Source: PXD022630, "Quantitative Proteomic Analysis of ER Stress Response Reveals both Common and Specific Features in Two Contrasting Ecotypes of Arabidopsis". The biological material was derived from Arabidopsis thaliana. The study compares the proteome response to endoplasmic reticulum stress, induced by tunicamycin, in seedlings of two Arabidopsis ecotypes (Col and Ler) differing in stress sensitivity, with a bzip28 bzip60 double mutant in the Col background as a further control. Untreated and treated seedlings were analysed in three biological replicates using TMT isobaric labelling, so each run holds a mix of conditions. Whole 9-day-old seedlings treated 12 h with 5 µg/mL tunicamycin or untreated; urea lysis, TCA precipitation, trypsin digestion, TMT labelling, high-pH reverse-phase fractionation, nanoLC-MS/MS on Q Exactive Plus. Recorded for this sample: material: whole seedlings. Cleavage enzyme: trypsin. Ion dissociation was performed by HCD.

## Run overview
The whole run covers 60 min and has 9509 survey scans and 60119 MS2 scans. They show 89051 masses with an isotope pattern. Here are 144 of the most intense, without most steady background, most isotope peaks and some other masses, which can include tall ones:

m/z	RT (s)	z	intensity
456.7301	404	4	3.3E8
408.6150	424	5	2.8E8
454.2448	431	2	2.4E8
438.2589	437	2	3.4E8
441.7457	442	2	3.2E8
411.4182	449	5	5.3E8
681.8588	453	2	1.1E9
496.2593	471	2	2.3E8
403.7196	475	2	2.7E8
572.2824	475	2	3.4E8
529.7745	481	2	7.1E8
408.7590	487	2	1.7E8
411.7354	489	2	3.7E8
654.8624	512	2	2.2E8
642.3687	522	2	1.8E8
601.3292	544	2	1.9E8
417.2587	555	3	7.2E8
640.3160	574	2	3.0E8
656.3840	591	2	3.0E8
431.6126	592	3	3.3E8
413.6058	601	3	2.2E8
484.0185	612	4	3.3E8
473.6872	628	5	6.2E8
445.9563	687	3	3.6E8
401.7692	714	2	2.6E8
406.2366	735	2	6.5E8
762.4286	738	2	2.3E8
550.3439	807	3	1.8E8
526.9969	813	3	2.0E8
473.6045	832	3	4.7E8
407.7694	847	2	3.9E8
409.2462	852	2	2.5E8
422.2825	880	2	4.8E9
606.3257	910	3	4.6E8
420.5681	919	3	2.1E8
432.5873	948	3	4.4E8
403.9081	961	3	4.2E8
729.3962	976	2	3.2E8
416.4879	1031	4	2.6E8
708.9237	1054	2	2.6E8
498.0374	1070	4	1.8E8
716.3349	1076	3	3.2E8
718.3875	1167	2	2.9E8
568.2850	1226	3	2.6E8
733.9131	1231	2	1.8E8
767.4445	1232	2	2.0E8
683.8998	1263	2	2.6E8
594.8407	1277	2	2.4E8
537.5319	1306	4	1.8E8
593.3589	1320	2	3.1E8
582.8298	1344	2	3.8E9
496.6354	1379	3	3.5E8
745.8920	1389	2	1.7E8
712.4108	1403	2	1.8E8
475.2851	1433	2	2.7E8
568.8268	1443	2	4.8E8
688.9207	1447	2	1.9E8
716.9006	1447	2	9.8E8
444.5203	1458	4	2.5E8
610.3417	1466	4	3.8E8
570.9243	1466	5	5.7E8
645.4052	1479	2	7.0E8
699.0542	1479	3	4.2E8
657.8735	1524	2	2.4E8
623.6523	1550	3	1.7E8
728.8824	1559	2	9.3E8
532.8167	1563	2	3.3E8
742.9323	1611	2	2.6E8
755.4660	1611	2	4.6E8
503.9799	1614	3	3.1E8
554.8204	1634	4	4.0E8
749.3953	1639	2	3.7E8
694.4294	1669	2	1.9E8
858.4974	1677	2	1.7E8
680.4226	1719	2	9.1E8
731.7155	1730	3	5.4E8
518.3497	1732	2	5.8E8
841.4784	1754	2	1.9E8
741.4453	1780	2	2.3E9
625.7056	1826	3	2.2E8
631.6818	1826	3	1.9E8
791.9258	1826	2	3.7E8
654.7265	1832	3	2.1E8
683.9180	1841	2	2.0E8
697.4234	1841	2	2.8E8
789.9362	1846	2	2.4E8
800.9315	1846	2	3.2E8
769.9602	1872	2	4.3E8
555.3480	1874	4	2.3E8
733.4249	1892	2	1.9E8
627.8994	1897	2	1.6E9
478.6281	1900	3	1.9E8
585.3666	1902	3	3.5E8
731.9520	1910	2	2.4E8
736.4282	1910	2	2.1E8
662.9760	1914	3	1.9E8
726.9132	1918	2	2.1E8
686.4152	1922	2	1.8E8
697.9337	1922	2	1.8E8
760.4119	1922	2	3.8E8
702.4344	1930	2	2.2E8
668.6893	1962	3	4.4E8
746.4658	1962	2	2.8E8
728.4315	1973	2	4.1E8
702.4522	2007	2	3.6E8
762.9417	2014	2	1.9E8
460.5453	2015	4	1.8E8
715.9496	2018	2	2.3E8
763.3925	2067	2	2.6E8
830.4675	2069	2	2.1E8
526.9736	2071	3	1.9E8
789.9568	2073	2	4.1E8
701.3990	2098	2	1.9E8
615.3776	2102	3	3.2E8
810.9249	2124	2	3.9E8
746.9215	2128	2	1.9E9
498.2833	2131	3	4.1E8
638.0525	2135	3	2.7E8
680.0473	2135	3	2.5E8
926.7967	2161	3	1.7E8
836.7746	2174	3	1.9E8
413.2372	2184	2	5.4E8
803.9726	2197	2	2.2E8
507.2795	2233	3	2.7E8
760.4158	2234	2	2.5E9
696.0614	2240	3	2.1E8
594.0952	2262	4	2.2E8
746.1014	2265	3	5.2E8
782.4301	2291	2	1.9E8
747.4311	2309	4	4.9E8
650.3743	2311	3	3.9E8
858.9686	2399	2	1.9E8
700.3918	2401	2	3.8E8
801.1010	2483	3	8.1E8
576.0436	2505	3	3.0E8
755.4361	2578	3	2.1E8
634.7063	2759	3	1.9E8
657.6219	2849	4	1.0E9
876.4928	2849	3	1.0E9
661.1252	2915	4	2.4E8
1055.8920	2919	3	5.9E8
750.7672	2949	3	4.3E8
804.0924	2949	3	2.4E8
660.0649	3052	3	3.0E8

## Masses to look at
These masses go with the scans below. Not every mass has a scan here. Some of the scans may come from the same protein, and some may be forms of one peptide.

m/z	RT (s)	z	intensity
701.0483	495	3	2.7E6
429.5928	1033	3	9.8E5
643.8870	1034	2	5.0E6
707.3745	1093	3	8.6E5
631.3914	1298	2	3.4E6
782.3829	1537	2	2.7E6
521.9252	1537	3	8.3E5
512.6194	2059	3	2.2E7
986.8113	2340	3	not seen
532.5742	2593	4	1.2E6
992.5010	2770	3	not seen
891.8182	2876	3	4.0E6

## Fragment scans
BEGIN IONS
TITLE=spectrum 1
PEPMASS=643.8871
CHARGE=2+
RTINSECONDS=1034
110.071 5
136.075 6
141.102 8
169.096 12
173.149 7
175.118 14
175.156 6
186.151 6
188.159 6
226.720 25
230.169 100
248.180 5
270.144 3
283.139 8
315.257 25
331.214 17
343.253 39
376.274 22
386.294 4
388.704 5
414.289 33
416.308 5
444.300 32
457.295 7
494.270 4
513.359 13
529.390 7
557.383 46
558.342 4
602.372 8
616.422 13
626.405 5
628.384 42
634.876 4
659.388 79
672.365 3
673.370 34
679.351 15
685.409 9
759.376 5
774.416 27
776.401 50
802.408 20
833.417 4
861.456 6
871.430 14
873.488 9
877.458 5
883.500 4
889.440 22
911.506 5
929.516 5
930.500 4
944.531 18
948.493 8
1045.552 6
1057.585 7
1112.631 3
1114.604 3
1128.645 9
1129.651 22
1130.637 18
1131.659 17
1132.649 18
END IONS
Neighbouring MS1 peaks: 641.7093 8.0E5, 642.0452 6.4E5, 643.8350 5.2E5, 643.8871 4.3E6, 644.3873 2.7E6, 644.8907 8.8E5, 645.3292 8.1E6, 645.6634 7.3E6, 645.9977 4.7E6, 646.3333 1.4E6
Ion assignments: 376.274 is y1, 602.372 is y3, 659.388 is y4, 774.416 is y5, 873.488 is y6, 944.531 is y7, 343.253 is b1, 414.289 is b2, 513.359 is b3, 628.384 is b4, 685.409 is b5, 911.506 is b7, 315.257 is a1, 386.294 is a2, 883.500 is a7, 634.876 is parent-H2O²⁺, 230.169 is tag ion
Peptide call: [+229.1629]-IAVDGPEK[+229.1629]
Assignment confidence: secure, 99%
From: Protein REDUCED CHLOROPLAST COVERAGE 2 (REC2, F4JKH6)

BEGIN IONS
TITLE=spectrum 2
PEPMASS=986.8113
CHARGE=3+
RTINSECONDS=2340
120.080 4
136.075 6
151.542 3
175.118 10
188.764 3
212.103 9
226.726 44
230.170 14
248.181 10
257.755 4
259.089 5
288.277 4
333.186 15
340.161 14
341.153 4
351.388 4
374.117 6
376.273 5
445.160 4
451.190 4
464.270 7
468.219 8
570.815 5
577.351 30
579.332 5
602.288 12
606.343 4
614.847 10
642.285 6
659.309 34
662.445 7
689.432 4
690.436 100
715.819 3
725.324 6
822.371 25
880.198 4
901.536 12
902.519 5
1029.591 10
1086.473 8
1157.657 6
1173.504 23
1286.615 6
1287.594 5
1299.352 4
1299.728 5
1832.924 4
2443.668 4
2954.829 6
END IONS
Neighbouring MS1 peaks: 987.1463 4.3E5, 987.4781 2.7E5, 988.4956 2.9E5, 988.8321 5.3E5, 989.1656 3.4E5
Ion assignments: 175.118 is y1, 333.186 is y3, 602.288 is y6, 659.309 is y7, 822.371 is y8, 1086.473 is y10, 1173.504 is y11, 1286.615 is y12, 464.270 is b2, 577.351 is b3, 690.436 is b4, 901.536 is b6, 1029.591 is b7, 1157.657 is b8, 1299.728 is b10, 642.285 is y7-NH3, 662.445 is a4, 212.103 is internal PN, 259.089 is internal EE, 340.161 is internal PNQ, 374.117 is internal DEE, 445.160 is internal ADEE, 468.219 is internal PNQQ, 120.080 is imm F, 136.075 is imm Y, 230.170 is tag ion
Peptide call: [+229.1629]-FSLLPNQQAADEEISTYYGPGDASR
Assignment confidence: secure, 99%
From: Potassium transporter 3 (POT3, Q9FE38)

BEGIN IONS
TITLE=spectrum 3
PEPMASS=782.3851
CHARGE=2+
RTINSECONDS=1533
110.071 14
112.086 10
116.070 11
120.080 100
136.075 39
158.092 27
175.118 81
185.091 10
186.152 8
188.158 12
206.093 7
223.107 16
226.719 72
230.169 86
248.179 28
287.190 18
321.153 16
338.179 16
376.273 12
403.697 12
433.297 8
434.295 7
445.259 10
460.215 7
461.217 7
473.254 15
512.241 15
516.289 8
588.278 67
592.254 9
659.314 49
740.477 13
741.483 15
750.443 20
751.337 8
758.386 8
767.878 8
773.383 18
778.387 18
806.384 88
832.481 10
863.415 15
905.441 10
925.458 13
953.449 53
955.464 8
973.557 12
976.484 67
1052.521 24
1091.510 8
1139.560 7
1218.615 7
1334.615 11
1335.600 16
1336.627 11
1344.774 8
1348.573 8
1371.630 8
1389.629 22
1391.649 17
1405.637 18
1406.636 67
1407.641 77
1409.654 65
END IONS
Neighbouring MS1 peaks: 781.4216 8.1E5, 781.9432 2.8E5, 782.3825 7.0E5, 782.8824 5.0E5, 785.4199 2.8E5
Ion assignments: 175.118 is y1, 338.179 is y2, 512.241 is y4, 758.386 is y6, 905.441 is y7, 976.484 is y8, 1091.510 is y9, 287.190 is b1, 473.254 is b3, 588.278 is b4, 659.314 is b5, 806.384 is b6, 953.449 is b7, 1052.521 is b8, 1139.560 is b9, 1389.629 is b11, 158.092 is y1-NH3, 321.153 is y2-NH3, 1371.630 is b11-H2O, 445.259 is a3, 778.387 is a6, 925.458 is a7, 773.383 is parent-H2O²⁺, 112.086 is imm R-NH3, 120.080 is imm F, 136.075 is imm Y, 230.169 is tag ion
Peptide call: [+229.1629]-GGEDAFFVSSYR
Assignment confidence: secure, 99%
From: Probable protein phosphatase 2C 26 (At2g30170, O64730)

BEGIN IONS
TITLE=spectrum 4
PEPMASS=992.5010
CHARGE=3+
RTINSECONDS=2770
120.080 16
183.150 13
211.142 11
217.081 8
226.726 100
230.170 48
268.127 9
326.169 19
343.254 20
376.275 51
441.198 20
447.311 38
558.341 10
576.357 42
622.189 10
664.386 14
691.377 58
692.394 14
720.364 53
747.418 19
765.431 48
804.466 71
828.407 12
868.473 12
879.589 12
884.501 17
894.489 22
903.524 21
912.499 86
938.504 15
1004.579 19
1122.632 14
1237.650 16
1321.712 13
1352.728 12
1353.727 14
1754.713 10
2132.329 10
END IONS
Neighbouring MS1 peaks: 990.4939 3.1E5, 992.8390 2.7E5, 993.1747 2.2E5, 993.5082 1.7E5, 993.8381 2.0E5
Ion assignments: 376.275 is y1, 447.311 is y2, 576.357 is y3, 691.377 is y4, 804.466 is y5, 903.524 is y6, 1004.579 is y7, 1321.712 is y10, 343.254 is b1, 664.386 is b4, 765.431 is b5, 912.499 is b6, 1122.632 is b8, 1237.650 is b9, 558.341 is y3-H2O, 747.418 is b5-H2O, 894.489 is b6-H2O, 884.501 is a6, 183.150 is internal PL-CO, 211.142 is internal PL, 217.081 is internal TD, 326.169 is internal PLD, 441.198 is internal PLDD, 120.080 is imm F, 230.170 is tag ion
Peptide call: [+229.1629]-LFSSTFPLDDSNTDTTTVLDEAK[+229.1629]
Assignment confidence: secure, 99%
From: Uncharacterized protein (AXX17_At3g53910, A0A178VMJ3)

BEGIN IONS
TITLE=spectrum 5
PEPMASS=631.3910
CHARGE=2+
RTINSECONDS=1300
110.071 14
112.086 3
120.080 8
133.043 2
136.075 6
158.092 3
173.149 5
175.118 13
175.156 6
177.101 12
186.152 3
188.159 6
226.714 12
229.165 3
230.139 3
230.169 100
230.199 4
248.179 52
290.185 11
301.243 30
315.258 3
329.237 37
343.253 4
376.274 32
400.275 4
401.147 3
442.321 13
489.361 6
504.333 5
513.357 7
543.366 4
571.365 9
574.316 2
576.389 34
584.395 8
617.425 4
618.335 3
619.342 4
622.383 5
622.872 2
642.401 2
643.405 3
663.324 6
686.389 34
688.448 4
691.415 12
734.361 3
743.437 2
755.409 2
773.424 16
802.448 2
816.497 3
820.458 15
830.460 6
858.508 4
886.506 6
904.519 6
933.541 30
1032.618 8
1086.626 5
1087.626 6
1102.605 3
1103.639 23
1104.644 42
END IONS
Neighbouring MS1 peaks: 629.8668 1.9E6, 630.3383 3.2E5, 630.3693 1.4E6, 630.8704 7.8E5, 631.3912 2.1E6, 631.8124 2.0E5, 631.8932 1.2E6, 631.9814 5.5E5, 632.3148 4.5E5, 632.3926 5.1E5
Ion assignments: 376.274 is y1, 489.361 is y2, 576.389 is y3, 691.415 is y4, 820.458 is y5, 933.541 is y6, 329.237 is b1, 442.321 is b2, 571.365 is b3, 686.389 is b4, 773.424 is b5, 886.506 is b6, 802.448 is y5-H2O, 755.409 is b5-H2O, 301.243 is a1, 543.366 is a3, 858.508 is a6, 622.383 is parent-H2O²⁺, 622.872 is parent-NH3²⁺, 230.169 is tag ion
Peptide call: [+229.1629]-VIEDSLK[+229.1629]
Assignment confidence: favoured, 80%
Could also be: [+229.1629]-VLEDSIK[+229.1629] - outside chance, 15%
These differ only by I and L, which have the same mass.
From: Protein REDUCED CHLOROPLAST COVERAGE 2 (REC2, F4JKH6)

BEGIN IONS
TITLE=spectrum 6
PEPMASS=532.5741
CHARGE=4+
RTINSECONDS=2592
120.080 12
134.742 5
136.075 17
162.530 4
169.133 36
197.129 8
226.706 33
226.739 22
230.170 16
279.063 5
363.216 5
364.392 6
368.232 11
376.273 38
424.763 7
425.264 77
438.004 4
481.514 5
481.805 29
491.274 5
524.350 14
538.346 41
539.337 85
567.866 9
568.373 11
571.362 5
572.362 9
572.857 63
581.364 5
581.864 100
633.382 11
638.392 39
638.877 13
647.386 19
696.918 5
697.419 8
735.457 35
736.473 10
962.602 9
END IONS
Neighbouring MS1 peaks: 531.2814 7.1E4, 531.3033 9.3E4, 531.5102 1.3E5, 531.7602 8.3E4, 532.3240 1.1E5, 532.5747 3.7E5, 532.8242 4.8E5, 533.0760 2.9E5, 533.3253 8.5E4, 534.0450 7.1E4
Ion assignments: 376.273 is y1, 539.337 is y2, 735.457 is y4, 368.232 is y4²⁺, 425.264 is b3²⁺, 962.602 is b4, 481.805 is b4²⁺, 538.346 is b5²⁺, 581.864 is b6²⁺, 647.386 is b7²⁺, 696.918 is b8²⁺, 572.857 is b6-H2O²⁺, 638.877 is b7-NH3²⁺, 169.133 is internal VP-CO, 197.129 is internal VP, 120.080 is imm F, 136.075 is imm Y, 230.170 is tag ion, 697.419 is b8²⁺ M+1
Peptide call: [+229.1629]-K[+229.1629]FDIISMVPVYK[+229.1629]
Assignment confidence: secure, 99%
From: Protein REDUCED CHLOROPLAST COVERAGE 2 (REC2, F4JKH6)

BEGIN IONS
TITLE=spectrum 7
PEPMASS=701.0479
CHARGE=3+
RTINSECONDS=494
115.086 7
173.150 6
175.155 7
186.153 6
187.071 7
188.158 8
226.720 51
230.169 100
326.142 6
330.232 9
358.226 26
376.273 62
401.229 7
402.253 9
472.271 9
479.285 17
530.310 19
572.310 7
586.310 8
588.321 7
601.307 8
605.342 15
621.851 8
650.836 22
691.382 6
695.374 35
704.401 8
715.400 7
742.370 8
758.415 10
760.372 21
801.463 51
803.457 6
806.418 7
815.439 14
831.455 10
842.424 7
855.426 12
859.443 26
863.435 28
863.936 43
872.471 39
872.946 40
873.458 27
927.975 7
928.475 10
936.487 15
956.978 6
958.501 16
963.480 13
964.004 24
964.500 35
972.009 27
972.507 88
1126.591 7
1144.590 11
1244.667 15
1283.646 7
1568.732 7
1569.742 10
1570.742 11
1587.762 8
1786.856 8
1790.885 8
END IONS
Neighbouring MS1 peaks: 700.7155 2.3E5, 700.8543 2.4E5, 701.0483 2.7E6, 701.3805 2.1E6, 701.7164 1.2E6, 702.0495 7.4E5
Ion assignments: 376.273 is y1, 605.342 is y3, 704.401 is y4, 801.463 is y5, 401.229 is y5²⁺, 479.285 is y6²⁺, 572.310 is y8²⁺, 621.851 is y9²⁺, 758.415 is y12²⁺, 815.439 is y13²⁺, 358.226 is b1, 472.271 is b2, 586.310 is b3, 760.372 is b5, 859.443 is b6, 958.501 is b7, 650.836 is b10²⁺, 863.435 is b14²⁺, 588.321 is y3-NH3, 863.936 is y14-NH3²⁺, 742.370 is b5-H2O, 842.424 is b6-NH3, 1283.646 is b10-NH3, 330.232 is a1, 831.455 is a6, 695.374 is parent-NH3³⁺, 187.071 is internal GE, 230.169 is tag ion
Peptide call: [+229.1629]-QNNSSVVGERPVNDK[+229.1629]
Assignment confidence: secure, 99%
From: Protein REDUCED CHLOROPLAST COVERAGE 2 (REC2, F4JKH6)

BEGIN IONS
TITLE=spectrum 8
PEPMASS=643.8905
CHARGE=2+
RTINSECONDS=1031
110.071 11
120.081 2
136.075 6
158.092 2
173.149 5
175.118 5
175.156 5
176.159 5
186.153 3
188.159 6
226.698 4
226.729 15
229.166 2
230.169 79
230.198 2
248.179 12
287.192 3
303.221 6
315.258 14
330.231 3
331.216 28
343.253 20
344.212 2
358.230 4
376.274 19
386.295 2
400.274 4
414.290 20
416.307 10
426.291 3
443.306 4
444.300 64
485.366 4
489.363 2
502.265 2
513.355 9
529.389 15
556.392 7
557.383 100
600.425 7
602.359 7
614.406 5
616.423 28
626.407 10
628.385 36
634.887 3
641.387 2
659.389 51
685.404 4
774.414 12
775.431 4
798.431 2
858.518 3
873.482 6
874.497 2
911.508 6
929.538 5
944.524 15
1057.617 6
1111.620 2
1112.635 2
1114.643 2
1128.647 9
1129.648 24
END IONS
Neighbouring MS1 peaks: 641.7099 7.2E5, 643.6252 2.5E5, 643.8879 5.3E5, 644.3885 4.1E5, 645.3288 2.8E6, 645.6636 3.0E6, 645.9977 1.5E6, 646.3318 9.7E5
Same precursor as scan 1 and at about the same time. The peaks in common include that scan's b4, b5, b7, y1, y4, y5, y6 and y7.
Ion assignments: 376.274 is y1, 659.389 is y4, 774.414 is y5, 873.482 is y6, 944.524 is y7, 343.253 is b1, 414.290 is b2, 513.355 is b3, 628.385 is b4, 685.404 is b5, 911.508 is b7, 641.387 is y4-H2O, 315.258 is a1, 386.295 is a2, 485.366 is a3, 634.887 is parent-H2O²⁺, 230.169 is tag ion, 874.497 is y6 M+1
Peptide call: [+229.1629]-IAVDGPEK[+229.1629]
Assignment confidence: probable, 90%
From: Protein REDUCED CHLOROPLAST COVERAGE 2 (REC2, F4JKH6)

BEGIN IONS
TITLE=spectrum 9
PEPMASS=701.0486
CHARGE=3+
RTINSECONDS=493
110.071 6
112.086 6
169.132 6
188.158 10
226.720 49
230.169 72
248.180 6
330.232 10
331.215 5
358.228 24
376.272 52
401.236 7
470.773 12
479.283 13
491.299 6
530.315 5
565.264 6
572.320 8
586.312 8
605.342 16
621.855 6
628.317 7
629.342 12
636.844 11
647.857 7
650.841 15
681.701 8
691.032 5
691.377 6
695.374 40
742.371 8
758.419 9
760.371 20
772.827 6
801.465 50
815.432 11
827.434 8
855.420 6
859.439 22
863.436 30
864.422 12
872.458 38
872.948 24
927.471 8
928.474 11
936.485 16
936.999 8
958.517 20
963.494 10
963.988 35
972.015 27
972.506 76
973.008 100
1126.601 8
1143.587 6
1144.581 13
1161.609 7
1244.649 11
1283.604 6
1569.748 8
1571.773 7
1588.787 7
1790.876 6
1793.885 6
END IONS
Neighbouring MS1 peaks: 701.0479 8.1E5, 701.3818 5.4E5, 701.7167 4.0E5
Same precursor as scan 7 and at about the same time. The peaks in common include that scan's y3, y5, y5²⁺, y6²⁺, y8²⁺, y9²⁺, y12²⁺ and y13²⁺.
Ion assignments: 376.272 is y1, 491.299 is y2, 605.342 is y3, 801.465 is y5, 401.236 is y5²⁺, 479.283 is y6²⁺, 572.320 is y8²⁺, 621.855 is y9²⁺, 758.419 is y12²⁺, 815.432 is y13²⁺, 872.458 is y14²⁺, 358.228 is b1, 586.312 is b3, 760.371 is b5, 859.439 is b6, 958.517 is b7, 1144.581 is b9, 650.841 is b10²⁺, 863.436 is b14²⁺, 470.773 is y6-NH3²⁺, 742.371 is b5-H2O, 330.232 is a1, 695.374 is parent-NH3³⁺, 112.086 is imm R-NH3, 230.169 is tag ion, 872.948 is y14²⁺ M+1
Peptide call: [+229.1629]-QNNSSVVGERPVNDK[+229.1629]
Assignment confidence: secure, 99%
From: Protein REDUCED CHLOROPLAST COVERAGE 2 (REC2, F4JKH6)

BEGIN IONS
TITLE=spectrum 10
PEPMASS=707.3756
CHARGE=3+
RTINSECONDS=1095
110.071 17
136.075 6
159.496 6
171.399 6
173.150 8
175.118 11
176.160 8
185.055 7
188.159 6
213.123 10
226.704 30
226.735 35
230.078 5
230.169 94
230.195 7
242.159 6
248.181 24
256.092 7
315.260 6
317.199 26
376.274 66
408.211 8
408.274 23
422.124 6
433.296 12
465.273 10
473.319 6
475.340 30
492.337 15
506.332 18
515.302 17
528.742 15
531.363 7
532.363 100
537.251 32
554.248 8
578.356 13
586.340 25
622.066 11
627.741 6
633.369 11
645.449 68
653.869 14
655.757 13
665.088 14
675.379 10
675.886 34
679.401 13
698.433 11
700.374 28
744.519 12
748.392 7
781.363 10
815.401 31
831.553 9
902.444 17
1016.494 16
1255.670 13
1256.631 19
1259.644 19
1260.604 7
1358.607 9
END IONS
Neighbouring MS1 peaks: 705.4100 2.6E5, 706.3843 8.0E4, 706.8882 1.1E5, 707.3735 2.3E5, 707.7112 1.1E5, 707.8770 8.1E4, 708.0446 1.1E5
Ion assignments: 376.274 is y1, 475.340 is y2, 532.363 is y3, 645.449 is y4, 744.519 is y5, 831.553 is y6, 317.199 is b1, 515.302 is b3, 586.340 is b4, 700.374 is b5, 815.401 is b6, 902.444 is b7, 1016.494 is b8, 1358.607 is b12-H2O, 230.169 is tag ion
Peptide call: [+229.1629]-SPTANDSNGSESVIGVK[+229.1629]
Assignment confidence: secure, 99%
From: Protein REDUCED CHLOROPLAST COVERAGE 2 (REC2, F4JKH6)

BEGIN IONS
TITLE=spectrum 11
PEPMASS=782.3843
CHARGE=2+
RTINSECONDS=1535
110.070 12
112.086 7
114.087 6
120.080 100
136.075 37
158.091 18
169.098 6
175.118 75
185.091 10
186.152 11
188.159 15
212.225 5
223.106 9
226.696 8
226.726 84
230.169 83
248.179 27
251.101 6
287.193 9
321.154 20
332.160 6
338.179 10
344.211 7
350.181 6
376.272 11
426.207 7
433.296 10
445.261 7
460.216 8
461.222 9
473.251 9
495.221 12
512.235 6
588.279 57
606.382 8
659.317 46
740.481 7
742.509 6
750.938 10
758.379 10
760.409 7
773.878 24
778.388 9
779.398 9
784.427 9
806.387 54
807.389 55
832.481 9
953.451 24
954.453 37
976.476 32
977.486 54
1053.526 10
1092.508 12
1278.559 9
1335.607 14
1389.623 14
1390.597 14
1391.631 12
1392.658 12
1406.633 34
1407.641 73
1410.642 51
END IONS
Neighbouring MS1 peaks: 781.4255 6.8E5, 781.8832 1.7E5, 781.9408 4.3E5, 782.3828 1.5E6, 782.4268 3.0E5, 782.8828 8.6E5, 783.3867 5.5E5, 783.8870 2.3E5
The same precursor as scan 3 and at about the same time. Shared peaks include scan 3's b6, b7, b11, y1, y2, y4, y6 and y8.
Ion assignments: 175.118 is y1, 338.179 is y2, 512.235 is y4, 758.379 is y6, 976.476 is y8, 287.193 is b1, 344.211 is b2, 473.251 is b3, 588.279 is b4, 659.317 is b5, 806.387 is b6, 953.451 is b7, 1389.623 is b11, 158.091 is y1-NH3, 321.154 is y2-NH3, 495.221 is y4-NH3, 445.261 is a3, 778.388 is a6, 773.878 is parent-NH3²⁺, 223.106 is internal SY-CO, 251.101 is internal SY, 112.086 is imm R-NH3, 120.080 is imm F, 136.075 is imm Y, 230.169 is tag ion, 807.389 is b6 M+1
Peptide call: [+229.1629]-GGEDAFFVSSYR
Assignment confidence: secure, 99%
From: Probable protein phosphatase 2C 26 (At2g30170, O64730)

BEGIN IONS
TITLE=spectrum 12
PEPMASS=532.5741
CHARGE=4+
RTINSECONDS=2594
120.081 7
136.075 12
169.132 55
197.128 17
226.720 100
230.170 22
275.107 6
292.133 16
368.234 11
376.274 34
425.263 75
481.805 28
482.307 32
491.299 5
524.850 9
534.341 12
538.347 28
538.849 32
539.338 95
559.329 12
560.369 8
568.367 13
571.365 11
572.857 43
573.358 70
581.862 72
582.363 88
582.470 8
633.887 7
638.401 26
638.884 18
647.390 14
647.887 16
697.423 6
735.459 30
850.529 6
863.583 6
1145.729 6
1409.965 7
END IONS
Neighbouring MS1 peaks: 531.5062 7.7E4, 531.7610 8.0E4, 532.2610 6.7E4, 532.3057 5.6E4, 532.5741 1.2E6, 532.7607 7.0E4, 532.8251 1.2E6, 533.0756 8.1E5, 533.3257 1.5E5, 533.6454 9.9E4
Same precursor as scan 6 and at about the same time. Shared peaks include that scan's b4²⁺, b5²⁺, b6²⁺, b7²⁺, y1, y2, y4 and y4²⁺.
Ion assignments: 376.274 is y1, 539.338 is y2, 638.401 is y3, 735.459 is y4, 368.234 is y4²⁺, 425.263 is b3²⁺, 481.805 is b4²⁺, 538.347 is b5²⁺, 581.862 is b6²⁺, 647.390 is b7²⁺, 572.857 is b6-H2O²⁺, 573.358 is b6-NH3²⁺, 169.132 is internal VP-CO, 197.128 is internal VP, 120.081 is imm F, 136.075 is imm Y, 230.170 is tag ion, 482.307 is b4²⁺ M+1, 538.849 is b5²⁺ M+1, 582.363 is b6²⁺ M+1, 647.887 is b7²⁺ M+1
Peptide call: [+229.1629]-K[+229.1629]FDIISMVPVYK[+229.1629]
Assignment confidence: secure, 99%
From: Protein REDUCED CHLOROPLAST COVERAGE 2 (REC2, F4JKH6)

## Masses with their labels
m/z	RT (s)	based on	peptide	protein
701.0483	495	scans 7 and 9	[+229.1629]-QNNSSVVGERPVNDK[+229.1629]	REC2
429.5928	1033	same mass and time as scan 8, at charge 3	[+229.1629]-IAVDGPEK[+229.1629]	REC2
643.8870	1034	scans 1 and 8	[+229.1629]-IAVDGPEK[+229.1629]	REC2
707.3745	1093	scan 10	[+229.1629]-SPTANDSNGSESVIGVK[+229.1629]	REC2
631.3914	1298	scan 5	[+229.1629]-VIEDSLK[+229.1629] (I or L uncertain)	REC2
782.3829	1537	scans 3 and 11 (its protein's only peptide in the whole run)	[+229.1629]-GGEDAFFVSSYR	At2g30170 (rests on one peptide)
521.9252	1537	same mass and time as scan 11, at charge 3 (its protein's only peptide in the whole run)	[+229.1629]-GGEDAFFVSSYR	At2g30170 (rests on one peptide)
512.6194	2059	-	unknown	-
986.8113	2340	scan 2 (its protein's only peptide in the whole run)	[+229.1629]-FSLLPNQQAADEEISTYYGPGDASR	POT3 (rests on one peptide)
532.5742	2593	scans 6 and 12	[+229.1629]-K[+229.1629]FDIISMVPVYK[+229.1629]	REC2
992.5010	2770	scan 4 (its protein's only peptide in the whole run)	[+229.1629]-LFSSTFPLDDSNTDTTTVLDEAK[+229.1629]	Uncharacterized protein (A0A178VMJ3) (rests on one peptide)
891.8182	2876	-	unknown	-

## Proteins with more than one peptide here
- Scans 1, 5, 6, 7, 8, 9, 10 and 12: 5 peptides of Protein REDUCED CHLOROPLAST COVERAGE 2 (REC2, F4JKH6). These scans cover residues 561-567, 872-883, 1326-1340, 1406-1413 and 1501-1517 of its 1819 residues.